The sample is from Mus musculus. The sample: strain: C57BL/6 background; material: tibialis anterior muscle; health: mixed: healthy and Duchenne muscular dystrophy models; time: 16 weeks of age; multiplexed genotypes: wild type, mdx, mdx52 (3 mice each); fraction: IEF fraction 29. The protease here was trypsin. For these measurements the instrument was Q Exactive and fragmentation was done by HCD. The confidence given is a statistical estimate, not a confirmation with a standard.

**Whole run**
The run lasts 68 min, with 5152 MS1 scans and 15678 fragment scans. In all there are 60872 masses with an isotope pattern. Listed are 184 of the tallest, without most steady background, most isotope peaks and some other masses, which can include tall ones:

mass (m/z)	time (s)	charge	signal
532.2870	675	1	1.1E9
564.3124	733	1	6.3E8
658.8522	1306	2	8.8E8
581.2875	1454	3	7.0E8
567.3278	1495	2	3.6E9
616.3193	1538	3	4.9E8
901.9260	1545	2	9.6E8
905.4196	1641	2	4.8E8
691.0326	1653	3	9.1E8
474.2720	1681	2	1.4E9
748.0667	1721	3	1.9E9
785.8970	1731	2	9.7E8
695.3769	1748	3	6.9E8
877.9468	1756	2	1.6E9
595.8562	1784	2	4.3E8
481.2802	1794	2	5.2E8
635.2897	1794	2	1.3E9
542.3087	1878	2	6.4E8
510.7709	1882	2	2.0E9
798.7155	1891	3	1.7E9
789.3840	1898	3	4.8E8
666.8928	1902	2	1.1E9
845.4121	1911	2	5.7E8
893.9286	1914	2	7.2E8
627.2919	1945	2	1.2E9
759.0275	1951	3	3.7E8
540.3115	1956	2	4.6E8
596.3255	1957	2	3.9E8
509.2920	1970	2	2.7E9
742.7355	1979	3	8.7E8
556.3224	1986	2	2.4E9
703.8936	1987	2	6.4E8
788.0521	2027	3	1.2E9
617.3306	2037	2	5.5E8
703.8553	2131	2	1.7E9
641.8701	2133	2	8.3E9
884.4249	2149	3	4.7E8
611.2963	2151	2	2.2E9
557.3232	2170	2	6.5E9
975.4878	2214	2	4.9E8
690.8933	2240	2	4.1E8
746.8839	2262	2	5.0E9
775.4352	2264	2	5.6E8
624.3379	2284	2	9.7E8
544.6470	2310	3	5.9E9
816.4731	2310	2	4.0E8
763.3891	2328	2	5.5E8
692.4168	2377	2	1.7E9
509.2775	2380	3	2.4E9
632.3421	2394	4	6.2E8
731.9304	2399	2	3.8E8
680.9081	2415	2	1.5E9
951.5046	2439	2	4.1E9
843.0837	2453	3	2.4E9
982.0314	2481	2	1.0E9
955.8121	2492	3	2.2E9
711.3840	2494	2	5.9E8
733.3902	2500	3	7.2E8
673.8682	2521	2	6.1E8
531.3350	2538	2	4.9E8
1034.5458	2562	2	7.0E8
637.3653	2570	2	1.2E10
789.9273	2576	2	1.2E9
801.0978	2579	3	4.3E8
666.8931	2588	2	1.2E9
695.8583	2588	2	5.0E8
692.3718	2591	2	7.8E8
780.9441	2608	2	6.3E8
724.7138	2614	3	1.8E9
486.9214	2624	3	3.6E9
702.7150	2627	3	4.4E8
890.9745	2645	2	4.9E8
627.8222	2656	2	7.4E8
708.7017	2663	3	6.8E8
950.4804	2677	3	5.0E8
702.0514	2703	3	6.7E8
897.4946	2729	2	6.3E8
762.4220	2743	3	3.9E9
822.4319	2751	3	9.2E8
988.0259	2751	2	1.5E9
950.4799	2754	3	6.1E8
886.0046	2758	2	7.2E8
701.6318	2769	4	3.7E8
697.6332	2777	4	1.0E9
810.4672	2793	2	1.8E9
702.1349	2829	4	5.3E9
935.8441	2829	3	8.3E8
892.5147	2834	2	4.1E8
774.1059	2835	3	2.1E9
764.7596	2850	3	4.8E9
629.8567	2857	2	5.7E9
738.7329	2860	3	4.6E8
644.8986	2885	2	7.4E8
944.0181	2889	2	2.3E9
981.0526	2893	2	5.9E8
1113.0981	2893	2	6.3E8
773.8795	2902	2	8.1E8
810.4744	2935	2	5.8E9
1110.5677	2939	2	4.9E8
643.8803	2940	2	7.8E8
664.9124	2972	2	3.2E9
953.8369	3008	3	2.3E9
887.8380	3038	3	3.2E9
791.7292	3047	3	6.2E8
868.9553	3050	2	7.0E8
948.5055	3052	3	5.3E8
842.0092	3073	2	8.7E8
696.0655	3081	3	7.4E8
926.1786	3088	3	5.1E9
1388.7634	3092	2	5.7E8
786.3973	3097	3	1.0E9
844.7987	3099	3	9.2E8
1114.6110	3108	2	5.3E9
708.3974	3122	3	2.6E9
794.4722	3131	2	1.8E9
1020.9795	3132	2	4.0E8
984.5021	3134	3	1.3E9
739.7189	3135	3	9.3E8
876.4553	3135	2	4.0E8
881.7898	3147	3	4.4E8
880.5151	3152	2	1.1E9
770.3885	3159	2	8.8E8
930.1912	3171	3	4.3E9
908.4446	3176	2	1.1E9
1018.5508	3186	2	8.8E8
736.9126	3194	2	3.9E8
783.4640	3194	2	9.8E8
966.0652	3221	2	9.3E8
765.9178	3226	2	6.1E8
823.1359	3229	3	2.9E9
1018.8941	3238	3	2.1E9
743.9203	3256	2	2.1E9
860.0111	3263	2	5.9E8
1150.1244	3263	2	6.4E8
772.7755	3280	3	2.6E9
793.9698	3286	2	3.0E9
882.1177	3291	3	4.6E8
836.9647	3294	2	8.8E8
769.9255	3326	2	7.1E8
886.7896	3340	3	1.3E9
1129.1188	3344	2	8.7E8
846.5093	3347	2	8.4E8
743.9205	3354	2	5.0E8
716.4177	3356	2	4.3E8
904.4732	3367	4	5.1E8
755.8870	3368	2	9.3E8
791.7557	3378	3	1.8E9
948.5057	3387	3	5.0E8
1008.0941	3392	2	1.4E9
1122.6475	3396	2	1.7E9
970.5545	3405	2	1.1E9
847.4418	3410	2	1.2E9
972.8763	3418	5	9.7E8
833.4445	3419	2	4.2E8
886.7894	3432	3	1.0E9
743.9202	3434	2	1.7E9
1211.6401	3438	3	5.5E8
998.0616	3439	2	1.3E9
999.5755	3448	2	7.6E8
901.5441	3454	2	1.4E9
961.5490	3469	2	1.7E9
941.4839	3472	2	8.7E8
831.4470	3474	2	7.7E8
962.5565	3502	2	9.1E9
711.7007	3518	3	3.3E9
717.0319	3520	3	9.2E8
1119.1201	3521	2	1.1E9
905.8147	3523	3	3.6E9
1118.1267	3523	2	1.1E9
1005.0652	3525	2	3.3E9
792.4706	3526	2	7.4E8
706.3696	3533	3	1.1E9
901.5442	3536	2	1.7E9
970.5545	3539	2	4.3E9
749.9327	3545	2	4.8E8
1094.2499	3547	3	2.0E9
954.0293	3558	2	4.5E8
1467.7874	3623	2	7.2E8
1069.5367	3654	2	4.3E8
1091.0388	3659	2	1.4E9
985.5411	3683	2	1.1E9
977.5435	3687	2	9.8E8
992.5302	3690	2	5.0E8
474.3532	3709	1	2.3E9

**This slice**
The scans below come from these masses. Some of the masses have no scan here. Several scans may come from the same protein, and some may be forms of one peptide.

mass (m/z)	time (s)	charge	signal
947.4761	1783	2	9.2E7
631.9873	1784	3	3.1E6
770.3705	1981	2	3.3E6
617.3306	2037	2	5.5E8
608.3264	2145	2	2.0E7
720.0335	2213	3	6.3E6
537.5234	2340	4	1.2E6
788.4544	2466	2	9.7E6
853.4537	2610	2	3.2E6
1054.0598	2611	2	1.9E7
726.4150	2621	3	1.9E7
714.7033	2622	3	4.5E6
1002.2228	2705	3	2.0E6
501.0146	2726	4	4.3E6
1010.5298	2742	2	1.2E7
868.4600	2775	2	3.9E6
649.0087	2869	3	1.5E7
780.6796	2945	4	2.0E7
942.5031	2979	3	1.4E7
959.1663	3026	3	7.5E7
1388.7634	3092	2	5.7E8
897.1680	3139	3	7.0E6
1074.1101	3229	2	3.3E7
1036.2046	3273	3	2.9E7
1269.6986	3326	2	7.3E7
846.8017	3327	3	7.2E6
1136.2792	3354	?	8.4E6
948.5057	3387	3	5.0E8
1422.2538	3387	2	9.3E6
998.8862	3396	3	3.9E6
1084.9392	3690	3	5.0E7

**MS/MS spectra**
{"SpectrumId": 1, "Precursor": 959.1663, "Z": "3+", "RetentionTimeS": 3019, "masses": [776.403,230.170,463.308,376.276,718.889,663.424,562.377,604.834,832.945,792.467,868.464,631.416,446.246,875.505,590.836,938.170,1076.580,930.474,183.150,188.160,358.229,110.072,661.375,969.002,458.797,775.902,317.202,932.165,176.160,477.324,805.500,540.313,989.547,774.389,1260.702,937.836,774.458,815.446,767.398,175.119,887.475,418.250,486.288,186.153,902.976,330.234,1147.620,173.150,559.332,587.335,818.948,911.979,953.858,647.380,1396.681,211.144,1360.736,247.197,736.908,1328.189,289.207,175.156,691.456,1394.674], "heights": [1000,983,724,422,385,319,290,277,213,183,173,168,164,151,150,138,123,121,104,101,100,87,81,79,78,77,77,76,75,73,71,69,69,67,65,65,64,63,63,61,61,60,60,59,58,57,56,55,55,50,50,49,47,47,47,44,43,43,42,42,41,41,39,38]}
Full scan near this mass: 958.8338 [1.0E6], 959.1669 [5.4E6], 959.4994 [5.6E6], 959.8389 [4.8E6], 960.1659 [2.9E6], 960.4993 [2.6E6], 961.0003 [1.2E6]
Fragment ions:
230.17 → tag ion
289.21 → a1
317.20 → b1
376.28 → y1
418.25 → a2
446.25 → b2
458.80 → b4²⁺
463.31 → y2
540.31 → b5²⁺
559.33 → b3
562.38 → y3
604.83 → b6²⁺
661.38 → b7²⁺
663.42 → y4
718.89 → b8²⁺
767.40 → b9-H2O²⁺
774.46 → y5-H2O
776.40 → b9²⁺
792.47 → y5
832.95 → b10²⁺
868.46 → b11²⁺
875.51 → y6-CH4SO
902.98 → b12-H2O²⁺
911.98 → b12²⁺
937.84 → precursor-CH4SO³⁺
938.17 → precursor-CH4SO³⁺ isotope
969.00 → b13²⁺
989.55 → y7-CH4SO
1076.58 → y8-CH4SO
1147.62 → y9-CH4SO
1260.70 → y10-CH4SO
Plausible peptides:
1. (+229.16)-SELK(+229.16)M(+31.99)EIDDLASNM(+15.99)ETVSK(+229.16) (confidence 0.90)

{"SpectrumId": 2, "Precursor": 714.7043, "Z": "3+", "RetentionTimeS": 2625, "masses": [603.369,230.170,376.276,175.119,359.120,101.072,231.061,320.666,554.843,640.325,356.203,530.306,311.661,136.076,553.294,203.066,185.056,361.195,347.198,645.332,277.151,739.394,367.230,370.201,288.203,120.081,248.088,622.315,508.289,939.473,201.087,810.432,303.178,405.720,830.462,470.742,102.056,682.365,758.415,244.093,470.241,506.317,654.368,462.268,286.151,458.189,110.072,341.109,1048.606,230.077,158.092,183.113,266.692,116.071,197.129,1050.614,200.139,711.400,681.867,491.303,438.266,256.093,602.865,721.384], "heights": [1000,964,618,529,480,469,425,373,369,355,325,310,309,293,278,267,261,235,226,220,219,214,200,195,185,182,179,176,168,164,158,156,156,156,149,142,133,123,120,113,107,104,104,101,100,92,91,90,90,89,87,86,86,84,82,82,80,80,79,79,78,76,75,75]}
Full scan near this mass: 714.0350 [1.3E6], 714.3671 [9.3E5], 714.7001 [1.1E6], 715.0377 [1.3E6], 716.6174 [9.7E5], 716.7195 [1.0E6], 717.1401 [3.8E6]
Fragment ions:
101.07 → Imm-Q
120.08 → Imm-F
136.08 → Imm-Y
203.07 → a2
230.17 → tag ion
231.06 → b2
341.11 → b3-H2O
359.12 → b3
376.28 → y1
458.19 → b4
491.30 → y2
506.32 → y4²⁺
554.84 → y5²⁺
603.37 → y6²⁺
654.37 → y3
830.46 → internal PPK(+229.16)YD
Plausible peptides:
1. DDQVFSMNPPK(+229.16)YDK(+229.16) (confidence 0.99)

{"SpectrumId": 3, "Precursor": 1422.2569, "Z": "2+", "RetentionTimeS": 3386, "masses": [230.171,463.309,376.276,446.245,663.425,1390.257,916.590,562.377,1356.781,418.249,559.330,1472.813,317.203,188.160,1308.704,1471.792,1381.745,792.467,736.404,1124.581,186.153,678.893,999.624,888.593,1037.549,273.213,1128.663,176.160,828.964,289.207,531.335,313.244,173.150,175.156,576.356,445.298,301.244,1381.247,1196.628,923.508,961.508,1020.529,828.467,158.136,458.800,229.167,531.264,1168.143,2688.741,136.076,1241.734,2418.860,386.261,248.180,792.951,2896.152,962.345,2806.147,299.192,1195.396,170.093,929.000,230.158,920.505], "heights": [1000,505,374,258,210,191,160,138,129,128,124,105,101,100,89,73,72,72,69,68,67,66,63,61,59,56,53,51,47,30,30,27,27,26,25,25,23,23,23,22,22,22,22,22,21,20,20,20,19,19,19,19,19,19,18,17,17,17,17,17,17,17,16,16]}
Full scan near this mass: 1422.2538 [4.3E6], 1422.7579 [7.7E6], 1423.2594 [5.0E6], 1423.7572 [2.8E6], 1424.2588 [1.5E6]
Against scan 1, this peptide measures about 31.98 Da lighter. Shared peaks include that scan's b1, b2, b3, y1, y2, y3, y4 and y5.
Fragment ions:
230.17 → tag ion
289.21 → a1
317.20 → b1
376.28 → y1
418.25 → a2
445.30 → y2-H2O
446.25 → b2
463.31 → y2
531.34 → a3
559.33 → b3
562.38 → y3
663.43 → y4
792.47 → y5
888.59 → a4
916.59 → b4
923.51 → y6
999.62 → b5-CH4SO
1020.53 → y7-NH3
1037.55 → y7
1124.58 → y8
1128.66 → b6-CH4SO
1308.70 → y10
1356.78 → b8-CH4SO
1390.26 → precursor-CH4SO²⁺
Plausible peptides:
1. (+229.16)-SELK(+229.16)M(+15.99)EIDDLASNMETVSK(+229.16) (confidence 0.99)

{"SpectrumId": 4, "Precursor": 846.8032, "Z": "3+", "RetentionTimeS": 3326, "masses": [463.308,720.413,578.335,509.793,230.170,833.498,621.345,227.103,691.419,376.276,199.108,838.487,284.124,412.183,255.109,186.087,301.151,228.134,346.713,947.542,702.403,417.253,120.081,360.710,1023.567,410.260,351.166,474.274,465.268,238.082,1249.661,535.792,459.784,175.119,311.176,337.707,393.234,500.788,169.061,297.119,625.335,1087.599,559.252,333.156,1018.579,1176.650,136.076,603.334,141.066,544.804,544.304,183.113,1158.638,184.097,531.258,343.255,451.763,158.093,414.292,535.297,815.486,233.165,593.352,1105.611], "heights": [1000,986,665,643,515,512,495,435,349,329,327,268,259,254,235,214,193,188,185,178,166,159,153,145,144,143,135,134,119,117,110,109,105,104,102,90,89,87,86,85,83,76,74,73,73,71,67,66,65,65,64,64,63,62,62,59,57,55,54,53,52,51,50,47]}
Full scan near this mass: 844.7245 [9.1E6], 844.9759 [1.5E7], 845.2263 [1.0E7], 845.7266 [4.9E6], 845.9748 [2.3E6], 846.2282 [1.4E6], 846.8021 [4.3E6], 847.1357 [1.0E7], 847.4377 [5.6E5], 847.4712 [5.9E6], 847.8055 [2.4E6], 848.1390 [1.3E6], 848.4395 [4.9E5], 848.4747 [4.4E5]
Fragment ions:
120.08 → Imm-F
136.08 → Imm-Y
158.09 → internal NA-CO
186.09 → internal NA
199.11 → internal PE-CO
227.10 → internal PE
228.13 → internal LN
230.17 → tag ion
284.12 → internal PEG
311.18 → b2²⁺
333.16 → internal GQF
360.71 → b3²⁺
376.28 → y1
393.23 → b1
412.18 → internal PEGQ
417.25 → b4²⁺
463.31 → y2
465.27 → b5-H2O²⁺
474.27 → b5²⁺
500.79 → b6-H2O²⁺
509.79 → b6²⁺
544.30 → b7-H2O²⁺
544.80 → b7-H2O²⁺ isotope
559.25 → internal PEGQF
578.34 → y3
593.35 → a2
603.33 → b2-H2O
621.35 → b2
625.34 → y9²⁺
691.42 → y4
702.40 → b3-H2O
720.41 → b3
815.49 → b4-H2O
833.50 → b4
838.49 → y5
947.54 → b5
1018.58 → b6
1023.57 → y7
1087.60 → b7-H2O
1105.61 → b7
1158.64 → b8-H2O
1176.65 → b8
1249.66 → y9
Plausible peptides:
1. (+229.16)-YK(+100.02)VLNASAIPEGQFIDSK(+229.16) (confidence 0.90)

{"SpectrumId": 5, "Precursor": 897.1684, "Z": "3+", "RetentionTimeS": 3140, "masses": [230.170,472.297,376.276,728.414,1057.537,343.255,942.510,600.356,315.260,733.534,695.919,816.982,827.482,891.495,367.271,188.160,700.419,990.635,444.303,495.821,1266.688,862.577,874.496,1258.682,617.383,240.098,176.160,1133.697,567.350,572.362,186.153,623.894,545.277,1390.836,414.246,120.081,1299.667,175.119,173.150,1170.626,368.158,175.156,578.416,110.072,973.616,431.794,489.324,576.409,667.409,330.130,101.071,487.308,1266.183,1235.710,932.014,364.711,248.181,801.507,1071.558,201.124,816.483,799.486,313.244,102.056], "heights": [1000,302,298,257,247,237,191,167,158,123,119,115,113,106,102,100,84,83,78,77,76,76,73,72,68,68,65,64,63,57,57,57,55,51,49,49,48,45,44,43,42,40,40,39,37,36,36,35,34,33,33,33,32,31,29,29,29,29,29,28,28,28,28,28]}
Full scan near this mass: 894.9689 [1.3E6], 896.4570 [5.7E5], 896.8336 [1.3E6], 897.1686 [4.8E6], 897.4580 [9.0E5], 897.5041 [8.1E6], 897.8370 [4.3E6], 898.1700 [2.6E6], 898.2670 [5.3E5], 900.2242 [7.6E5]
Fragment ions:
101.07 → Imm-Q
102.06 → Imm-E
201.12 → internal SL
230.17 → tag ion
315.26 → a1
330.13 → internal VDD
343.26 → b1
367.27 → y2²⁺
376.28 → y1
431.79 → y3²⁺
444.30 → a2
472.30 → b2
487.31 → y4-NH3²⁺
495.82 → y4²⁺
567.35 → y5²⁺
572.36 → a3
600.36 → b3
623.89 → y6²⁺
667.41 → y7²⁺
695.92 → y8²⁺
700.42 → a4
728.41 → b4
733.53 → y2
799.49 → a5
816.98 → y10²⁺
827.48 → b5
862.58 → y3
874.50 → y11²⁺
891.50 → precursor-NH3³⁺
932.01 → y12²⁺
942.51 → b6
973.62 → y4-NH3
990.64 → y4
1057.54 → b7
1133.70 → y5
1170.63 → b8
1299.67 → b9
1390.84 → y8
Plausible peptides:
1. (+229.16)-LEQQVDDLEGSLE(+14.02)QEK(+229.16)K(+229.16) (confidence 0.90)

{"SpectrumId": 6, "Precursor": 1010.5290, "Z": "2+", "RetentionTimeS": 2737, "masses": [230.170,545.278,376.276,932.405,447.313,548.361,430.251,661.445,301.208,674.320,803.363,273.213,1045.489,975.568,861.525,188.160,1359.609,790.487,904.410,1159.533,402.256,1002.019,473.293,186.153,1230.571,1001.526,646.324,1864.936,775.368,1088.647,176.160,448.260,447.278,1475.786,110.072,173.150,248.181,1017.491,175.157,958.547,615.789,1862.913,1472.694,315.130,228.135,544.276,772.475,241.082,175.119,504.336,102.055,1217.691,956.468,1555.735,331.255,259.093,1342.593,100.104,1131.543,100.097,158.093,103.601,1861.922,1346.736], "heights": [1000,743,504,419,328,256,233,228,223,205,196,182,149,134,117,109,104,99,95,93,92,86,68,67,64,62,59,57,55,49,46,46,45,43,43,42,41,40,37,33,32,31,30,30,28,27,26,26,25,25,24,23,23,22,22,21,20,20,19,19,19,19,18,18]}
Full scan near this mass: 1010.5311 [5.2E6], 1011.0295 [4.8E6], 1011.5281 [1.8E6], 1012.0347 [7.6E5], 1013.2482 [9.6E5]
Fragment ions:
102.06 → Imm-E
228.14 → internal IN
230.17 → tag ion
241.08 → internal EE-H2O
259.09 → internal EE
273.21 → a1
301.21 → b1
315.13 → internal NAE
376.28 → y1
402.26 → a2
430.25 → b2
447.31 → y2
545.28 → b3
548.36 → y3
646.32 → a4
661.45 → y4
674.32 → b4
772.48 → y5-H2O
775.37 → a5
790.49 → y5
803.36 → b5
861.53 → y6
904.41 → a6
932.41 → b6
958.55 → y7-NH3
975.57 → y7
1001.53 → precursor-H2O²⁺
1002.02 → precursor-NH3²⁺
1017.49 → a7
1045.49 → b7
1088.65 → y8
1131.54 → a8
1159.53 → b8
1217.69 → y9
1230.57 → b9
1342.59 → b10-NH3
1346.74 → y10
1359.61 → b10
1472.69 → b11
1475.79 → y11
1555.74 → b12-H2O
Plausible peptides:
1. (+229.16)-AEDEEEINAELTAK(+229.16) (confidence 0.99)

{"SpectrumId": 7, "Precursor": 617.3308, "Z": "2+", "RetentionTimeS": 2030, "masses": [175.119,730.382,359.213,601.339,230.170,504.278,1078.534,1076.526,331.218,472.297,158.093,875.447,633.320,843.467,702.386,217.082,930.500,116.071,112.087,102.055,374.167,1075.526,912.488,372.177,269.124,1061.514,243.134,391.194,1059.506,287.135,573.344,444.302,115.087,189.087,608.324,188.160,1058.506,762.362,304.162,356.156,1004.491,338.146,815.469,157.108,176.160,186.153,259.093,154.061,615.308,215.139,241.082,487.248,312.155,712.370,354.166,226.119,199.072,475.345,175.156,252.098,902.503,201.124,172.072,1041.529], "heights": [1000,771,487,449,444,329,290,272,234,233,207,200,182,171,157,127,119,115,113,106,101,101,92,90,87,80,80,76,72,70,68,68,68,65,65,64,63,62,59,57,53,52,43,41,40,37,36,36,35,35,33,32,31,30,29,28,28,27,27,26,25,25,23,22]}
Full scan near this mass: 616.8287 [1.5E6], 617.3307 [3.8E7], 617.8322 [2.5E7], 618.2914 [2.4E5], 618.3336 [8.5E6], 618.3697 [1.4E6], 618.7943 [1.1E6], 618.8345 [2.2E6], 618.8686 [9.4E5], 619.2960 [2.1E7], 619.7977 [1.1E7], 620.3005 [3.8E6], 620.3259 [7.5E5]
Fragment ions:
102.06 → Imm-E
112.09 → Imm-R-NH3
157.11 → y1-H2O
158.09 → y1-NH3
175.12 → y1
189.09 → internal SE-CO
199.07 → internal SE-H2O
201.12 → internal IS
215.14 → internal LE-CO
217.08 → internal SE
230.17 → tag ion
241.08 → internal EE-H2O
243.13 → internal LE
259.09 → internal EE
287.14 → y2-NH3
304.16 → y2
331.22 → a1
354.17 → internal LEE-H2O
359.21 → b1
372.18 → internal LEE
374.17 → y3-NH3
391.19 → y3
444.30 → a2
472.30 → b2
487.25 → y4-NH3
504.28 → y4
573.34 → a3
601.34 → b3
608.32 → precursor-H2O²⁺
615.31 → y5-H2O
633.32 → y5
702.39 → a4
712.37 → b4-H2O
730.38 → b4
762.36 → y6
815.47 → a5
843.47 → b5
875.45 → y7
902.50 → a6
912.49 → b6-H2O
930.50 → b6
1041.53 → b7-H2O
Plausible peptides:
1. (+229.16)-ELEEISER (confidence 0.50)
2. (+229.16)-ELEELSER (confidence 0.50)
The sequence fits with Ile and with Leu.

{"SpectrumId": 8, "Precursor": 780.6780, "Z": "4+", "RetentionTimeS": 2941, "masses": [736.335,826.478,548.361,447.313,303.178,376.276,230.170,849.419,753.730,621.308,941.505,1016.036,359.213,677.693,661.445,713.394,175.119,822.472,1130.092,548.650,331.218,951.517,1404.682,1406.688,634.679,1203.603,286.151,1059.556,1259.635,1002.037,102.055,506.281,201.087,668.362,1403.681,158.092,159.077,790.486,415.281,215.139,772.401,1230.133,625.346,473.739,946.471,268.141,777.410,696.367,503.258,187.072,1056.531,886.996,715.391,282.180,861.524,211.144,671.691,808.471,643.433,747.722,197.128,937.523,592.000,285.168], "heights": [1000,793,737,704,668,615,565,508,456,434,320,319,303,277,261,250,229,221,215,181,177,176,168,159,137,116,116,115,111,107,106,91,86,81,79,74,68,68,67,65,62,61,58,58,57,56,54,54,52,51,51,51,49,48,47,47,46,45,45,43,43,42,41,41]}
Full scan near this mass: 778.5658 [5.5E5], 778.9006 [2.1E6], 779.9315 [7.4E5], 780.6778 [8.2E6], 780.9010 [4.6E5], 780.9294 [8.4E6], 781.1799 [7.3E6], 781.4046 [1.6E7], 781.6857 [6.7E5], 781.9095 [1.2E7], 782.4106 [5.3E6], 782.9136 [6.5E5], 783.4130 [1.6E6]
Against scan 6, this peptide measures about 1099.64 Da heavier. The peaks in common include scan 6's y1, y2, y3, y4, y5 and y6.
Fragment ions:
102.06 → Imm-E
230.17 → tag ion
376.28 → y1
415.28 → b3²⁺
447.31 → y2
548.36 → y3
548.65 → b10³⁺
634.68 → b12³⁺
643.43 → y4-H2O
661.45 → y4
677.69 → b13³⁺
715.39 → b14³⁺
753.73 → b15³⁺
777.41 → b16³⁺
790.49 → y5
822.47 → b10²⁺
861.52 → y6
887.00 → b11²⁺
951.52 → b12²⁺
1016.04 → b13²⁺
1130.09 → b15²⁺
1230.13 → b17²⁺
Plausible peptides:
1. (+229.16)-IK(+229.16)ELTERAEDEEEIN(+0.98)AELTAK(+229.16) (confidence 0.95)

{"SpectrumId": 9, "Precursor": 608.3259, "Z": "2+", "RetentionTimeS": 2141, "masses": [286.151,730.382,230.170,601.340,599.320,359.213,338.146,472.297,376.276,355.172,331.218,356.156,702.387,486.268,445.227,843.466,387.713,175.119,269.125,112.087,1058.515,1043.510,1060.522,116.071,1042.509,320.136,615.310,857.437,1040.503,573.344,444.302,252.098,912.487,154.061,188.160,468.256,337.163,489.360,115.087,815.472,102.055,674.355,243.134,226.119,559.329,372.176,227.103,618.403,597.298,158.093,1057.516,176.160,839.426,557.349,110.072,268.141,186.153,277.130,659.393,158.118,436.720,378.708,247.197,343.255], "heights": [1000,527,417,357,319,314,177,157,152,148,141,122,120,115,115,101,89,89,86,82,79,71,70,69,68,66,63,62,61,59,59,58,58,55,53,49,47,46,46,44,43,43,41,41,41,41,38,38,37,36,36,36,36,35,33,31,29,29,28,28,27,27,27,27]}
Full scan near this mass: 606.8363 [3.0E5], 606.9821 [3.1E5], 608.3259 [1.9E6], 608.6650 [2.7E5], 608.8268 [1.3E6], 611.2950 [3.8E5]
Fragment ions:
102.06 → Imm-E
112.09 → Imm-R-NH3
158.09 → y1-NH3
175.12 → y1
230.17 → tag ion
243.13 → internal LE
268.14 → y2-H2O
269.13 → y2-NH3
286.15 → y2
331.22 → a1
355.17 → y3-H2O
356.16 → y3-NH3
359.21 → b1
372.18 → internal LEE
444.30 → a2
468.26 → y4-H2O
472.30 → b2
486.27 → y4
573.34 → a3
597.30 → y5-H2O
599.32 → precursor-H2O²⁺
601.34 → b3
615.31 → y5
702.39 → a4
730.38 → b4
815.47 → a5
839.43 → y7-H2O
843.47 → b5
857.44 → y7
912.49 → b6-H2O
Plausible peptides:
1. (+229.16)-ELEEISE(-18.01)R (confidence 0.45)
2. (+229.16)-ELEELSE(-18.01)R (confidence 0.45)
The sequence fits with Ile and with Leu.

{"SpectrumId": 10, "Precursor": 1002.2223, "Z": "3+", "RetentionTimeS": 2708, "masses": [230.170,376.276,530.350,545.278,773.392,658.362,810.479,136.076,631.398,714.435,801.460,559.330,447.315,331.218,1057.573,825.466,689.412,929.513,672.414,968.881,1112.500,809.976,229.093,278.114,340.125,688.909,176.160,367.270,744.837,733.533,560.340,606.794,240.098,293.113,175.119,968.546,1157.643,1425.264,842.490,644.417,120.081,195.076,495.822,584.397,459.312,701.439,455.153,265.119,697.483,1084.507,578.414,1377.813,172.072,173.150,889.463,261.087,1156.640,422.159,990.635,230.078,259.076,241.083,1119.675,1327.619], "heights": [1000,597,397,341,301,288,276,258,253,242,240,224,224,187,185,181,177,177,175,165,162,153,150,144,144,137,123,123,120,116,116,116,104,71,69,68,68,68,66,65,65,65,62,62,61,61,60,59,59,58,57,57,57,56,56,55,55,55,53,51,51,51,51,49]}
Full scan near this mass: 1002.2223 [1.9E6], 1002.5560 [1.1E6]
Compared with scan 5, this peptide measures about 315.16 Da heavier. Recurring here: scan 5's y1, y2, y2²⁺, y4 and y4²⁺.
Fragment ions:
230.17 → tag ion
331.22 → b1
367.27 → y2²⁺
376.28 → y1
495.82 → y4²⁺
559.33 → b2
560.34 → y5²⁺
644.42 → a3
672.41 → b3
688.91 → y8²⁺
689.41 → y8²⁺ isotope
733.53 → y2
801.46 → b4
809.98 → y10²⁺
810.48 → y10²⁺ isotope
929.51 → b5
990.64 → y4
1057.57 → b6
1119.68 → y5
1156.64 → b7
1157.64 → b7 isotope
Plausible peptides:
1. (+229.16)-TK(+100.02)LEQQVDDLEGSLEQEK(+229.16)K(+229.16) (confidence 0.90)

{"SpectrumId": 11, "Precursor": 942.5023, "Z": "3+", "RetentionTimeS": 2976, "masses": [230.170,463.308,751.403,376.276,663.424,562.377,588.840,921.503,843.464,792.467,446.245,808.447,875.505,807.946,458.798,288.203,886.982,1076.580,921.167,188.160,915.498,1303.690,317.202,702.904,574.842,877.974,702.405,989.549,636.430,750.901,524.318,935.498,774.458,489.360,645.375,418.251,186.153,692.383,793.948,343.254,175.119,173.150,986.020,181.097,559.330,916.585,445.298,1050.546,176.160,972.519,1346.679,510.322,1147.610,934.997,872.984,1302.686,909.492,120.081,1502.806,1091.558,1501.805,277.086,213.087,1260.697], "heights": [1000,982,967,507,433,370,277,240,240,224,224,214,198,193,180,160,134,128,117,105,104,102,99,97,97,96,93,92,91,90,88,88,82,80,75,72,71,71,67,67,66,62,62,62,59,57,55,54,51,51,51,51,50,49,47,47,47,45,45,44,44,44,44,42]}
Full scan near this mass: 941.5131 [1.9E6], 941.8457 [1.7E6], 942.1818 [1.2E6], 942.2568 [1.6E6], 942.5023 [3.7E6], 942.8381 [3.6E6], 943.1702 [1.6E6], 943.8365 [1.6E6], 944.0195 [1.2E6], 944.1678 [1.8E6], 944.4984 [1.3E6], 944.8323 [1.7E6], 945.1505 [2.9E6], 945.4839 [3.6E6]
Relative to scan 3, this peptide measures about 18.01 Da lighter. The peaks in common include scan 3's b2, b3, b4, y1, y2, y3, y4 and y5.
Fragment ions:
230.17 → tag ion
277.09 → internal M(+15.99)E
317.20 → b1
376.28 → y1
418.25 → a2
445.30 → y2-H2O
446.25 → b2
458.80 → b4²⁺
463.31 → y2
524.32 → b5²⁺
559.33 → b3
562.38 → y3
588.84 → b6²⁺
645.38 → b7²⁺
663.42 → y4
751.40 → b9²⁺
774.46 → y5-H2O
792.47 → y5
807.95 → b10²⁺
808.45 → b10²⁺ isotope
843.46 → b11²⁺
875.51 → y6-CH4SO
877.97 → b12-H2O²⁺
886.98 → b12²⁺
916.59 → b4
921.17 → precursor-CH4SO³⁺
921.50 → precursor-CH4SO³⁺ isotope
935.00 → b13-H2O²⁺
935.50 → b13-H2O²⁺ isotope
989.55 → y7-CH4SO
1076.58 → y8-CH4SO
1147.61 → y9-CH4SO
1260.70 → y10-CH4SO
1501.81 → b9
1502.81 → b9 isotope
Plausible peptides:
1. (+229.16)-SELK(+229.16)MEIDD(-18.01)LASNM(+15.99)ETVSK(+229.16) (confidence 0.70)
2. (+229.16)-SELK(+229.16)MEID(-18.01)DLASNM(+15.99)ETVSK(+229.16) (confidence 0.20)
The peaks do not settle the modification site.

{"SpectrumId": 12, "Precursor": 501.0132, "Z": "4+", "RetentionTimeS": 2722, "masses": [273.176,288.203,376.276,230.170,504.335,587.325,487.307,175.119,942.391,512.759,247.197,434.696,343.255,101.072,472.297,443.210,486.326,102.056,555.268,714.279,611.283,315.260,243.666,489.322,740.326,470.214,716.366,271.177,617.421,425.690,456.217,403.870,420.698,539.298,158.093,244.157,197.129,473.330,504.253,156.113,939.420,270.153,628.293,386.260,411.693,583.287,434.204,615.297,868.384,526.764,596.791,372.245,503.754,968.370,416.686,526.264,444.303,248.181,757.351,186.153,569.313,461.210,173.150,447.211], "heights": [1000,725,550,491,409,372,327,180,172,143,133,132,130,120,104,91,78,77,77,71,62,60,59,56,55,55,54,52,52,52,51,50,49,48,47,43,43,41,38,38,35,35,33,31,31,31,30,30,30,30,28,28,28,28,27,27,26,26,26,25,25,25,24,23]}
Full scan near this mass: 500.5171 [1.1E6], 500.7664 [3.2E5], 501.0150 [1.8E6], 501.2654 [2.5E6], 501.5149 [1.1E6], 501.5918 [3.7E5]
Fragment ions:
101.07 → Imm-Q
102.06 → Imm-E
230.17 → tag ion
244.16 → y2-NH3²⁺
315.26 → a1
343.26 → b1
376.28 → y1
444.30 → a2
472.30 → b2
486.33 → y2-H2O
487.31 → y2-NH3
504.34 → y2
583.29 → a3
611.28 → b3
617.42 → y3
740.33 → b4
868.38 → b5
939.42 → b6
Plausible peptides:
1. (+229.16)-IEDEQALGM(+15.99)QLQK(+229.16) with an aluminium ion in place of three protons (+23.958 Da); the site is not settled (confidence 0.90)

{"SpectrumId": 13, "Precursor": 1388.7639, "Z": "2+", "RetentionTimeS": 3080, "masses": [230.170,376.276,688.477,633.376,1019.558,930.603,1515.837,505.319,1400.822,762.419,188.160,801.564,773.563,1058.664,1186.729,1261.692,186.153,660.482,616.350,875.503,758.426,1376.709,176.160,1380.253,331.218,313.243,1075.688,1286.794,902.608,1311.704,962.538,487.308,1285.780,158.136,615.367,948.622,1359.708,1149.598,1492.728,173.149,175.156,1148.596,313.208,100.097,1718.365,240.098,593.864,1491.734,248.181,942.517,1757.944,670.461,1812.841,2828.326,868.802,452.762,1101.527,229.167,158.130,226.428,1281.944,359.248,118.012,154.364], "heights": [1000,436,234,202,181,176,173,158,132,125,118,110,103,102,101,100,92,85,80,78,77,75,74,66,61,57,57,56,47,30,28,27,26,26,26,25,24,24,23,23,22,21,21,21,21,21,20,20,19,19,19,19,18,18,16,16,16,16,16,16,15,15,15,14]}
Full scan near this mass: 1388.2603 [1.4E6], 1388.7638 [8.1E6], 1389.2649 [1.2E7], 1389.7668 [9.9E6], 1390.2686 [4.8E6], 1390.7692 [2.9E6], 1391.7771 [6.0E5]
Fragment ions:
230.17 → tag ion
331.22 → b1
359.25 → y1-NH3
376.28 → y1
487.31 → y2-H2O
505.32 → y2
615.37 → y3-H2O
616.35 → y3-NH3
633.38 → y3
660.48 → a2
670.46 → b2-H2O
688.48 → b2
758.43 → b9²⁺
762.42 → y4
773.56 → a3
801.56 → b3
875.50 → y5
902.61 → a4
930.60 → b4
942.52 → b13-H2O²⁺
962.54 → y6
1019.56 → y7
1058.66 → b5
1148.60 → y8
1149.60 → y8 isotope
1186.73 → b6
1261.69 → y9
1285.78 → b7
1376.71 → y10
1380.25 → precursor-NH3²⁺
1400.82 → b8
1491.73 → y11
1492.73 → y11 isotope
1515.84 → b9
Plausible peptides:
1. (+229.16)-TK(+229.16)LEQQVDDLEGSLEQEK(+229.16) (confidence 0.99)

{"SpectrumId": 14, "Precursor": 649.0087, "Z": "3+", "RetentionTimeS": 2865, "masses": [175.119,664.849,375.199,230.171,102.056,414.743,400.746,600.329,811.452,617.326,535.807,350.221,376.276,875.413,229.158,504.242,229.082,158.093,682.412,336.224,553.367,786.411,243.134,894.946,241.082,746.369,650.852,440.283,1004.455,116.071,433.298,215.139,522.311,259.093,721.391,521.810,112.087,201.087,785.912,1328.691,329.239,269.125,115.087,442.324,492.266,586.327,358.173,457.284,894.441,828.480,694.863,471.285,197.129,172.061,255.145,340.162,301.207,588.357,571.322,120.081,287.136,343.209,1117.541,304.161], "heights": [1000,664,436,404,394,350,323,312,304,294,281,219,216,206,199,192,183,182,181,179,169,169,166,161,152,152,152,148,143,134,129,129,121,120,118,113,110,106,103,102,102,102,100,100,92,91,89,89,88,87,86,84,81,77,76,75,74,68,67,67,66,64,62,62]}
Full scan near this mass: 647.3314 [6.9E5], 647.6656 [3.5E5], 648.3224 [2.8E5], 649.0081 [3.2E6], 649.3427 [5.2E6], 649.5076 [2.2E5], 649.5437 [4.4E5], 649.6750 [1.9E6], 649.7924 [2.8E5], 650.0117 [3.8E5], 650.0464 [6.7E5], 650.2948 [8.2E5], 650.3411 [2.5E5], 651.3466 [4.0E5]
Fragment ions:
102.06 → Imm-E
112.09 → Imm-R-NH3
158.09 → y1-NH3
175.12 → y1
201.09 → internal EA
215.14 → internal IE-CO
229.16 → b2²⁺
230.17 → tag ion
241.08 → internal EE-H2O
243.13 → internal IE
259.09 → internal EE
287.14 → y2-NH3
301.21 → b1
304.16 → y2
350.22 → b4²⁺
358.17 → y3-NH3
375.20 → y3
414.74 → b5²⁺
440.28 → b2-NH3
471.29 → b6²⁺
504.24 → y4
535.81 → b7²⁺
553.37 → b3-NH3
600.33 → b8²⁺
617.33 → y5
664.85 → b9²⁺
682.41 → b4-NH3
721.39 → b10²⁺
746.37 → y6
785.91 → b11²⁺
786.41 → b11²⁺ isotope
811.45 → b5-NH3
828.48 → b5
875.41 → y7
1004.46 → y8
1117.54 → y9
1328.69 → b9
Plausible peptides:
1. (+229.16)-ARIEELEEEIEAER (confidence 0.50)
2. (+229.16)-ARIEELEEELEAER (confidence 0.50)
The sequence fits with Ile and with Leu.

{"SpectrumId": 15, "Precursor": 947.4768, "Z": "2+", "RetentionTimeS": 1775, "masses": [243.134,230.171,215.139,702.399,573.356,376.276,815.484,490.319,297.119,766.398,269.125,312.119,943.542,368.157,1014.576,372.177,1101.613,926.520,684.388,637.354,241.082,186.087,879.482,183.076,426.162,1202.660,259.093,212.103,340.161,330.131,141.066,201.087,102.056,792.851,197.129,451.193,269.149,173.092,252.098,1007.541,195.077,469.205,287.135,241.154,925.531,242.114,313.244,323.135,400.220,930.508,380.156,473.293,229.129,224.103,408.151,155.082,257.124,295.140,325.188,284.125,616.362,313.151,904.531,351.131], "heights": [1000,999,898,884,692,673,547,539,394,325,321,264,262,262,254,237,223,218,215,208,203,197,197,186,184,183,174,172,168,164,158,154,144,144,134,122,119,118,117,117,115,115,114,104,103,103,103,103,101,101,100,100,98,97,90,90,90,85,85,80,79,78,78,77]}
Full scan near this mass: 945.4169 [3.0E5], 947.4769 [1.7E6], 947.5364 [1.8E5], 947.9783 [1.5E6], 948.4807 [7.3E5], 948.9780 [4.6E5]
Fragment ions:
102.06 → Imm-E
186.09 → internal AGG
215.14 → a2
230.17 → tag ion
243.13 → b2
257.12 → internal AGGA
269.13 → internal SAQ-H2O
287.14 → internal SAQ
312.12 → internal EEA-H2O
330.13 → internal EEA
372.18 → b3
376.28 → y1
400.22 → internal SAQI
473.29 → y2-NH3
490.32 → y2
573.36 → y3-CH4SO
637.35 → y3
702.40 → y4-CH4SO
766.40 → y4
815.48 → y5-CH4SO
879.48 → y5
943.54 → y6-CH4SO
1007.54 → y6
1014.58 → y7-CH4SO
1101.61 → y8-CH4SO
1202.66 → y9-CH4SO
Plausible peptides:
1. LEEAGGATSAQIEM(+15.99)NK(+229.16) (confidence 0.99)

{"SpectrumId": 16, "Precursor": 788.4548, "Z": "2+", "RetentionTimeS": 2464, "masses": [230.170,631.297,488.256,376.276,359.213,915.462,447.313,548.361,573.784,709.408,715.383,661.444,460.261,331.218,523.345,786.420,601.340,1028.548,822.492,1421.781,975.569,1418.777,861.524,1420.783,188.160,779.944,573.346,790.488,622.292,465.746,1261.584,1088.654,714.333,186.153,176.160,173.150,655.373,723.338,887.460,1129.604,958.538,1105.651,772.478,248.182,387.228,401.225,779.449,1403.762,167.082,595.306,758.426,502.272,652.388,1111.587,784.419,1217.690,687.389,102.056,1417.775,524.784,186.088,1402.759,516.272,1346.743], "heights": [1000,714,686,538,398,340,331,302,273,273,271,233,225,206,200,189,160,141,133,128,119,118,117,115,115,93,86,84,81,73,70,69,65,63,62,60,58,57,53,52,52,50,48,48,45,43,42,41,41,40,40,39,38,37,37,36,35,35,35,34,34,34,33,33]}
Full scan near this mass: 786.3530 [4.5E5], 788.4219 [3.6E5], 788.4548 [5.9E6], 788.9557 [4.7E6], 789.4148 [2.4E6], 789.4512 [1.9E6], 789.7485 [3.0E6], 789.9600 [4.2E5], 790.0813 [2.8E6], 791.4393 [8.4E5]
Compared with scan 6, the neutral mass is about 444.15 Da lighter. Recurring here: scan 6's y2, y3, y4, y5, y6, y7, y8 and y9. Moved by the same mass: that scan's b5 to 359.21 (b1 here), b6 to 488.26 (b2 here), b7 to 601.34 (b3 here), b8 to 715.38 (b4 here), b9 to 786.42 (b5 here).
Fragment ions:
102.06 → Imm-E
186.09 → internal NA
230.17 → tag ion
331.22 → a1
359.21 → b1
376.28 → y1
447.31 → y2
460.26 → a2
488.26 → b2
548.36 → y3
573.35 → a3
601.34 → b3
661.44 → y4
687.39 → a4
715.38 → b4
758.43 → a5
772.48 → y5-H2O
779.45 → precursor-H2O²⁺
779.94 → precursor-NH3²⁺
786.42 → b5
790.49 → y5
861.52 → y6
915.46 → b6
958.54 → y7-NH3
975.57 → y7
1028.55 → b7
1088.65 → y8
1111.59 → b8-H2O
1129.60 → b8
1217.69 → y9
Plausible peptides:
1. (+229.16)-EEINAELTAK(+229.16) (confidence 0.99)

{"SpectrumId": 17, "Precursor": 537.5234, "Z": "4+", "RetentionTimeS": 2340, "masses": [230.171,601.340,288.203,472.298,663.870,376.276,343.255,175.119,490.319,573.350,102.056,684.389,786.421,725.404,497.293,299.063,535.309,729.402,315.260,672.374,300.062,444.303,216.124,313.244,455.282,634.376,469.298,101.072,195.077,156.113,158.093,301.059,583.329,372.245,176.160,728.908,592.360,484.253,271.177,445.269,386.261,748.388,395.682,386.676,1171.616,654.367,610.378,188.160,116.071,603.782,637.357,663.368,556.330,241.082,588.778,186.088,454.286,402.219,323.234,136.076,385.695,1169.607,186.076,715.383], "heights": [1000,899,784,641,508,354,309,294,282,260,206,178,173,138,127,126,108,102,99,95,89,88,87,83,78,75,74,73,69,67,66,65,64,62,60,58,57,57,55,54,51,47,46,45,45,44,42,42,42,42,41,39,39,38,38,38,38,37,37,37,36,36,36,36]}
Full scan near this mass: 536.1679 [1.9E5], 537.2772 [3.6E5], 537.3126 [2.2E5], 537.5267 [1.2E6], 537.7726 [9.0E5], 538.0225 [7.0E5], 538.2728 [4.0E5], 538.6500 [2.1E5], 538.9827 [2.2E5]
Against scan 15, the neutral mass is about 253.13 Da heavier. Recurring here: scan 15's y1, y2 and y3.
Fragment ions:
101.07 → Imm-Q
102.06 → Imm-E
186.09 → internal AGG
230.17 → tag ion
315.26 → a1
343.26 → b1
376.28 → y1
386.68 → y4-H2O²⁺
395.68 → y4²⁺
444.30 → a2
454.29 → b2-H2O
472.30 → b2
490.32 → y2
573.35 → a3
583.33 → b3-H2O
601.34 → b3
637.36 → y3
654.37 → b4-H2O
672.37 → b4
729.40 → b5
786.42 → b6
Plausible peptides:
1. (+229.16)-LEEAGGATSAQIEM(+15.99)NK(+229.16) + an aluminium ion in place of three protons (+23.958 Da) (site open) (confidence 0.90)

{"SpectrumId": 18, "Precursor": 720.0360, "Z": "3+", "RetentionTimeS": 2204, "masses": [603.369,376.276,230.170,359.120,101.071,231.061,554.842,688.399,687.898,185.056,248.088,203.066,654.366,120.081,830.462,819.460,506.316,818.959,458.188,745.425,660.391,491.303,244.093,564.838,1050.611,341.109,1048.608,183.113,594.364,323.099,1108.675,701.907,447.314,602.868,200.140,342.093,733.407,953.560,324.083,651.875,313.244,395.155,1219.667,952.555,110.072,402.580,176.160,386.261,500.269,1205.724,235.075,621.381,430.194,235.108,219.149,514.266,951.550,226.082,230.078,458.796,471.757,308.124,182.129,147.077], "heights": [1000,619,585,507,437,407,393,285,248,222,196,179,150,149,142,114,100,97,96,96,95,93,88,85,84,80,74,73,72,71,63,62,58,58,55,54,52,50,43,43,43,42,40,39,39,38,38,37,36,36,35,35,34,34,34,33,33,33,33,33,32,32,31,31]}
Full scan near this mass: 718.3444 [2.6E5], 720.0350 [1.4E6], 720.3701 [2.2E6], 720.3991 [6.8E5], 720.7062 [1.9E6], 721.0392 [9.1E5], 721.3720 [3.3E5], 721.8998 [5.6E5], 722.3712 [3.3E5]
Compared with scan 2, the neutral mass is about 16.00 Da heavier. Recurring here: scan 2's b3, b4, y1, y2, y3, y4²⁺, y5²⁺ and y6²⁺.
Fragment ions:
101.07 → Imm-Q
120.08 → Imm-F
203.07 → a2
230.17 → tag ion
231.06 → b2
235.08 → internal SM(+15.99)
235.11 → internal FS
244.09 → internal DQ
341.11 → b3-H2O
342.09 → b3-NH3
359.12 → b3
376.28 → y1
430.19 → a4
458.19 → b4
491.30 → y2
506.32 → y4²⁺
554.84 → y5²⁺
594.36 → y6-H2O²⁺
603.37 → y6²⁺
651.88 → y7-NH3²⁺
654.37 → y3
660.39 → y7²⁺
733.41 → internal PK(+229.16)YD
830.46 → internal PPK(+229.16)YD
1108.68 → y5
1205.72 → y6
Plausible peptides:
1. DDQVFSM(+15.99)NPPK(+229.16)YDK(+229.16) (confidence 0.99)

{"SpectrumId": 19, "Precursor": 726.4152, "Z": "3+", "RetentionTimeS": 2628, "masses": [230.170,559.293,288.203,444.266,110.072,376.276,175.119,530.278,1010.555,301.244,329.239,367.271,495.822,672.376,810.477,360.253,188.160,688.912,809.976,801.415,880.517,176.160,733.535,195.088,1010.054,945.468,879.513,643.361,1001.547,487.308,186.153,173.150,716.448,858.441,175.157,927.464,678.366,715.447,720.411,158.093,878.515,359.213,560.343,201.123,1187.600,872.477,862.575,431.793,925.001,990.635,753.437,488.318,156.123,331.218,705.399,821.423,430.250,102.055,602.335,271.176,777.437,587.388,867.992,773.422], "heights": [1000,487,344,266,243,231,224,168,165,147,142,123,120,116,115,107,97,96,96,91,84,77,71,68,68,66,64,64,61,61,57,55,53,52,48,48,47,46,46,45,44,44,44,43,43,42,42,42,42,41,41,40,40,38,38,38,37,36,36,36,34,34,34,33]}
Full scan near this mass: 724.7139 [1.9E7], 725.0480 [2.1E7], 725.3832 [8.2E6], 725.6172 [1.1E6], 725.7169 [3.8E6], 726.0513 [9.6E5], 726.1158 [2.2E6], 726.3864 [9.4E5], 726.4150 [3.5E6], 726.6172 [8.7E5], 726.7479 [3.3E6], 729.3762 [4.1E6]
Relative to scan 5, this peptide measures about 512.26 Da lighter. Recurring here: that scan's y1, y2, y2²⁺, y3, y3²⁺, y4 and y4²⁺.
Fragment ions:
102.06 → Imm-E
230.17 → tag ion
301.24 → a1
329.24 → b1
367.27 → y2²⁺
376.28 → y1
431.79 → y3²⁺
444.27 → b2
487.31 → y4-NH3²⁺
495.82 → y4²⁺
559.29 → b3
560.34 → y5²⁺
672.38 → b4
688.91 → y8²⁺
720.41 → precursor-H2O³⁺
733.54 → y2
753.44 → y9²⁺
773.42 → a5
801.42 → b5
809.98 → y10²⁺
810.48 → y10²⁺ isotope
858.44 → b6
862.58 → y3
925.00 → y12²⁺
927.46 → b7-H2O
945.47 → b7
990.64 → y4
1187.60 → b9
Plausible peptides:
1. (+229.16)-VDDLEGSLEQEK(+229.16)K(+229.16) (confidence 0.99)

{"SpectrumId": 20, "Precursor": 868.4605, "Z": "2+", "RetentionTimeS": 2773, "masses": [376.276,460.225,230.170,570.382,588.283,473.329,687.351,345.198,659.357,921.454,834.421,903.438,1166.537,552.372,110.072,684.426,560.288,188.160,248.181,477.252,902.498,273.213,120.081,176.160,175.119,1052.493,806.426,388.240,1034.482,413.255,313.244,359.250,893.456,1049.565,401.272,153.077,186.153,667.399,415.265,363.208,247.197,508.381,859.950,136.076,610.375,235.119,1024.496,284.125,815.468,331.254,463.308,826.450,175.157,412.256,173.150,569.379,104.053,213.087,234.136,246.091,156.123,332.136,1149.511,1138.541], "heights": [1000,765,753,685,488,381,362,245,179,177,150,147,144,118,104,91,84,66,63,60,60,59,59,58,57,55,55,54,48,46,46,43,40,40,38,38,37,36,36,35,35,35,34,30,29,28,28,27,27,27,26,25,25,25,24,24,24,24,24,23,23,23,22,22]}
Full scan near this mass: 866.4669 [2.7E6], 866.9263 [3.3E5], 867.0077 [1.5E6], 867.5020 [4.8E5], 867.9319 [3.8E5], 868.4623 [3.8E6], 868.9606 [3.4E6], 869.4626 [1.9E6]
Fragment ions:
104.05 → Imm-M
120.08 → Imm-F
230.17 → tag ion
246.09 → internal MN
345.20 → b1
359.25 → y1-NH3
376.28 → y1
460.23 → b2
473.33 → y2
552.37 → y3-H2O
560.29 → a3
570.38 → y3
588.28 → b3
659.36 → a4
667.40 → y4-NH3
684.43 → y4
687.35 → b4
806.43 → a5
815.47 → y5
834.42 → b5
859.95 → precursor-NH3²⁺
893.46 → a6
902.50 → y6
903.44 → b6-H2O
921.45 → b6
1024.50 → a7
1034.48 → b7-H2O
1049.57 → y7
1052.49 → b7
1138.54 → a8
1149.51 → b8-NH3
1166.54 → b8
Plausible peptides:
1. (+229.16)-DDQVFSMNPPK(+229.16) (confidence 0.99)

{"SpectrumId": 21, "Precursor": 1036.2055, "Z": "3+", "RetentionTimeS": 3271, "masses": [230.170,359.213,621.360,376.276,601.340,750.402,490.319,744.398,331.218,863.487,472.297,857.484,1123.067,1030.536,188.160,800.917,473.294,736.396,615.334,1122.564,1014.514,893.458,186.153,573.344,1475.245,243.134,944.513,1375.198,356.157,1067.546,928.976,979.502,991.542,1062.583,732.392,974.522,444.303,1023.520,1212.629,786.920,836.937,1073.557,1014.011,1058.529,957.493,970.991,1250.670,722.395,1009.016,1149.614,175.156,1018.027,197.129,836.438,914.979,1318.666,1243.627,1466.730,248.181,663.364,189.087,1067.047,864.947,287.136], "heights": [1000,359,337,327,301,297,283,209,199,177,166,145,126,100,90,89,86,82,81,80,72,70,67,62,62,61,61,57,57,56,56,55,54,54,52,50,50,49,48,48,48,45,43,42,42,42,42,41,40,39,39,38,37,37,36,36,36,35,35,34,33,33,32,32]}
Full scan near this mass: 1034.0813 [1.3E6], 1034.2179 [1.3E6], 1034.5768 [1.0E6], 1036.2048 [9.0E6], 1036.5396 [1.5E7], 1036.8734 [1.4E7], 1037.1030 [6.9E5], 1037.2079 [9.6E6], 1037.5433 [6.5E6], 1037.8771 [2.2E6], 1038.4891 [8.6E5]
Fragment ions:
189.09 → internal TS
230.17 → tag ion
243.13 → internal LE
287.14 → internal SAQ
331.22 → a1
359.21 → b1
376.28 → y1
444.30 → a2
472.30 → b2
473.29 → y2-NH3
490.32 → y2
573.34 → a3
601.34 → b3
615.33 → b8²⁺
621.36 → y3
663.36 → b9-NH3²⁺
732.39 → y4-H2O
736.40 → b10²⁺
744.40 → b4
750.40 → y4
800.92 → b11²⁺
836.44 → b12²⁺
836.94 → b12²⁺ isotope
857.48 → b5
863.49 → y5
864.95 → b13²⁺
893.46 → b14²⁺
928.98 → b15²⁺
944.51 → b6
970.99 → b16-NH3²⁺
974.52 → y6-NH3
979.50 → b16²⁺
991.54 → y6
1009.02 → y17-NH3²⁺
1014.01 → b17-H2O²⁺
1014.51 → b17-H2O²⁺ isotope
1030.54 → precursor-NH3³⁺
1058.53 → b18²⁺
1062.58 → y7
1073.56 → b7
1122.56 → b19²⁺
1123.07 → b19²⁺ isotope
1149.61 → y8
1212.63 → b8-NH3
1243.63 → b21²⁺
1250.67 → y9
Plausible peptides:
1. (+229.16)-ELEE(+14.02)ISERLEEAGGATSAQIEMNK(+229.16) (confidence 0.90)

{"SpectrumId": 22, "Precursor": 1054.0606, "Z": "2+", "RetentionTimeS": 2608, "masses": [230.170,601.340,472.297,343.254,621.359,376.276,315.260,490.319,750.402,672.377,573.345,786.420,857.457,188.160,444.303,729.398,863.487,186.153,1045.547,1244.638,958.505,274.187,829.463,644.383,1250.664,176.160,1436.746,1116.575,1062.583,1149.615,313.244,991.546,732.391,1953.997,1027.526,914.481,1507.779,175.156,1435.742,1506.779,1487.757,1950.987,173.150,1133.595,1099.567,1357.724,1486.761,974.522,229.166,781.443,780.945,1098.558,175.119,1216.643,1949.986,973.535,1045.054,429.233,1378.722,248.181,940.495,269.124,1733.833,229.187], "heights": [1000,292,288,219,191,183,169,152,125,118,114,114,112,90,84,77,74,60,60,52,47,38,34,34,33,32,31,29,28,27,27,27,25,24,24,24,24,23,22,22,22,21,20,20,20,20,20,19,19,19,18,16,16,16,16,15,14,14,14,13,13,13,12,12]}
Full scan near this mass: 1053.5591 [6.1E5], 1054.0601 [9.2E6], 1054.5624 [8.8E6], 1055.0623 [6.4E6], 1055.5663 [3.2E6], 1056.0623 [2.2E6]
Relative to scan 17, the neutral mass is about 39.96 Da lighter. Shared peaks include that scan's b1, b2, b3, b4, b5, b6, y1 and y2.
Fragment ions:
230.17 → tag ion
315.26 → a1
343.25 → b1
376.28 → y1
444.30 → a2
472.30 → b2
490.32 → y2
573.35 → a3
601.34 → b3
621.36 → y3
644.38 → a4
672.38 → b4
729.40 → b5
732.39 → y4-H2O
750.40 → y4
786.42 → b6
829.46 → a7
857.46 → b7
863.49 → y5
940.50 → b8-H2O
958.51 → b8
973.54 → y6-H2O
974.52 → y6-NH3
991.55 → y6
1027.53 → b9-H2O
1045.05 → precursor-H2O²⁺
1045.55 → b9
1062.58 → y7
1098.56 → b10-H2O
1099.57 → b10-H2O isotope
1116.58 → b10
1149.62 → y8
1216.64 → a11
1244.64 → b11
1250.66 → y9
1357.72 → b12
1378.72 → y11
1435.74 → y12
1436.75 → y12 isotope
1486.76 → b13
1487.76 → b13 isotope
1506.78 → y13
1507.78 → y13 isotope
Plausible peptides:
1. (+229.16)-LEEAGGATSAQIEMNK(+229.16) (confidence 0.99)

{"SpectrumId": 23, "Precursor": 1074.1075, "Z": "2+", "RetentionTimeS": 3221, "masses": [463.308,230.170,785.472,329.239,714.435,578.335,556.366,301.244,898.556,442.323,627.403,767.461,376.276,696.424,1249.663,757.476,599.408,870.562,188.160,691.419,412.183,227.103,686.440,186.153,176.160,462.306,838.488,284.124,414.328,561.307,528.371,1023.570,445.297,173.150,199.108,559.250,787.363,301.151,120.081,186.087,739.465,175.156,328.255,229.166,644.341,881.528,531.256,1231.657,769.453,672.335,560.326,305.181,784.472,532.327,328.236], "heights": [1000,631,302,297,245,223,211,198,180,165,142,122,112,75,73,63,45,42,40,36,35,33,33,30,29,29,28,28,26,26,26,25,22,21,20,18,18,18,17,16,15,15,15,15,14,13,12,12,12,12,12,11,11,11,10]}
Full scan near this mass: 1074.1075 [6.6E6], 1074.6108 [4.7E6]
Compared with scan 4, the neutral mass is about 391.19 Da lighter. Recurring here: scan 4's y1, y2, y3, y4, y5, y7 and y9. Moved by the same mass: that scan's b5 to 556.37 (b3 here), b6 to 627.40 (b4 here), b7 to 714.44 (b5 here), b8 to 785.47 (b6 here).
Fragment ions:
120.08 → Imm-F
186.09 → internal NA
199.11 → internal PE-CO
227.10 → internal PE
230.17 → tag ion
284.12 → internal PEG
301.24 → a1
329.24 → b1
376.28 → y1
412.18 → internal PEGQ
414.33 → a2
442.32 → b2
445.30 → y2-H2O
463.31 → y2
528.37 → a3
556.37 → b3
559.25 → internal PEGQF
560.33 → y3-H2O
561.31 → y3-NH3
578.34 → y3
599.41 → a4
627.40 → b4
672.34 → internal PEGQFI
686.44 → a5
691.42 → y4
696.42 → b5-H2O
714.44 → b5
757.48 → a6
767.46 → b6-H2O
785.47 → b6
838.49 → y5
870.56 → a7
881.53 → b7-NH3
898.56 → b7
1023.57 → y7
1231.66 → y9-H2O
1249.66 → y9
Plausible peptides:
1. (+229.16)-VLNASAIPEGQFIDSK(+229.16) (confidence 0.99)

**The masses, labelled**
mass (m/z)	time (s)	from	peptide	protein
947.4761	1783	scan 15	LEEAGGATSAQIEM(+15.99)NK(+229.16)	Myh4 (or a close relative)
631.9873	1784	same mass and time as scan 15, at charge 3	LEEAGGATSAQIEM(+15.99)NK(+229.16)	Myh4 (or a close relative)
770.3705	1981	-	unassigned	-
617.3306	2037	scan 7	(+229.16)-ELEEISER (I or L uncertain)	Myh4 (or a close relative)
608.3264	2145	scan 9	(+229.16)-ELEEISE(-18.01)R (I or L uncertain)	Myh4 (or a close relative)
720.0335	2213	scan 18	DDQVFSM(+15.99)NPPK(+229.16)YDK(+229.16)	Myh4
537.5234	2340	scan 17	(+229.16)-LEEAGGATSAQIEM(+15.99)NK(+229.16) plus an aluminium ion in place of three protons (+23.958 Da), site not determined	Myh4 (or a close relative)
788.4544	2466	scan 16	(+229.16)-EEINAELTAK(+229.16)	Myh4 (or a close relative)
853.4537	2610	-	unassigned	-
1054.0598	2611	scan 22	(+229.16)-LEEAGGATSAQIEMNK(+229.16)	Myh4 (or a close relative)
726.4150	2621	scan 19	(+229.16)-VDDLEGSLEQEK(+229.16)K(+229.16)	Myh4 (or a close relative)
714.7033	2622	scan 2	DDQVFSMNPPK(+229.16)YDK(+229.16)	Myh4
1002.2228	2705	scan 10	(+229.16)-TK(+100.02)LEQQVDDLEGSLEQEK(+229.16)K(+229.16)	Myh4 (or a close relative)
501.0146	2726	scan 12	(+229.16)-IEDEQALGM(+15.99)QLQK(+229.16) with an aluminium ion in place of three protons (+23.958 Da); the site is not settled	Myh4 (or a close relative)
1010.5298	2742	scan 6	(+229.16)-AEDEEEINAELTAK(+229.16)	Myh4 (or a close relative)
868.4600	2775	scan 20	(+229.16)-DDQVFSMNPPK(+229.16)	Myh4
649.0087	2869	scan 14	(+229.16)-ARIEELEEEIEAER (I or L uncertain)	Myh4 (or a close relative)
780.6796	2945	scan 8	(+229.16)-IK(+229.16)ELTERAEDEEEIN(+0.98)AELTAK(+229.16)	Myh4
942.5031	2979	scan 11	(+229.16)-SELK(+229.16)MEIDD(-18.01)LASNM(+15.99)ETVSK(+229.16) (site uncertain)	Myh4
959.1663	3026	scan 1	(+229.16)-SELK(+229.16)M(+31.99)EIDDLASNM(+15.99)ETVSK(+229.16)	Myh4
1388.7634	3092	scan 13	(+229.16)-TK(+229.16)LEQQVDDLEGSLEQEK(+229.16)	Myh4 (or a close relative)
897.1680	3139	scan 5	(+229.16)-LEQQVDDLEGSLE(+14.02)QEK(+229.16)K(+229.16)	Myh4 (or a close relative)
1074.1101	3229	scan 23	(+229.16)-VLNASAIPEGQFIDSK(+229.16)	Myh4 (or a close relative)
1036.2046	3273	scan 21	(+229.16)-ELEE(+14.02)ISERLEEAGGATSAQIEMNK(+229.16)	Myh4 (or a close relative)
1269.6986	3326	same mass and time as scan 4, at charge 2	(+229.16)-YK(+100.02)VLNASAIPEGQFIDSK(+229.16)	Myh4 (or a close relative)
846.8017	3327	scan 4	(+229.16)-YK(+100.02)VLNASAIPEGQFIDSK(+229.16)	Myh4 (or a close relative)
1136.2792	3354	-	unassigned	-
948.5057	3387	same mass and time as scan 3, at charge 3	(+229.16)-SELK(+229.16)M(+15.99)EIDDLASNMETVSK(+229.16)	Myh4
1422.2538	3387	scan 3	(+229.16)-SELK(+229.16)M(+15.99)EIDDLASNMETVSK(+229.16)	Myh4
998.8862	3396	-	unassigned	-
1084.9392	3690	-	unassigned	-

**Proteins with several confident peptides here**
- Scans 1, 2, 3, 4, 5, 6, 7, 8, 9, 10, 11, 12, 13, 14, 15, 16, 17, 18, 19, 20, 21, 22 and 23: 17 peptides of Myosin-4 (Myh4, Q5SX39). These scans cover residues 74-87, 726-743, 923-943, 1029-1047, 1098-1110, 1117-1130, 1146-1169 and 1226-1244 of its 1939 residues. 13 of the peptides could also come from a close relative.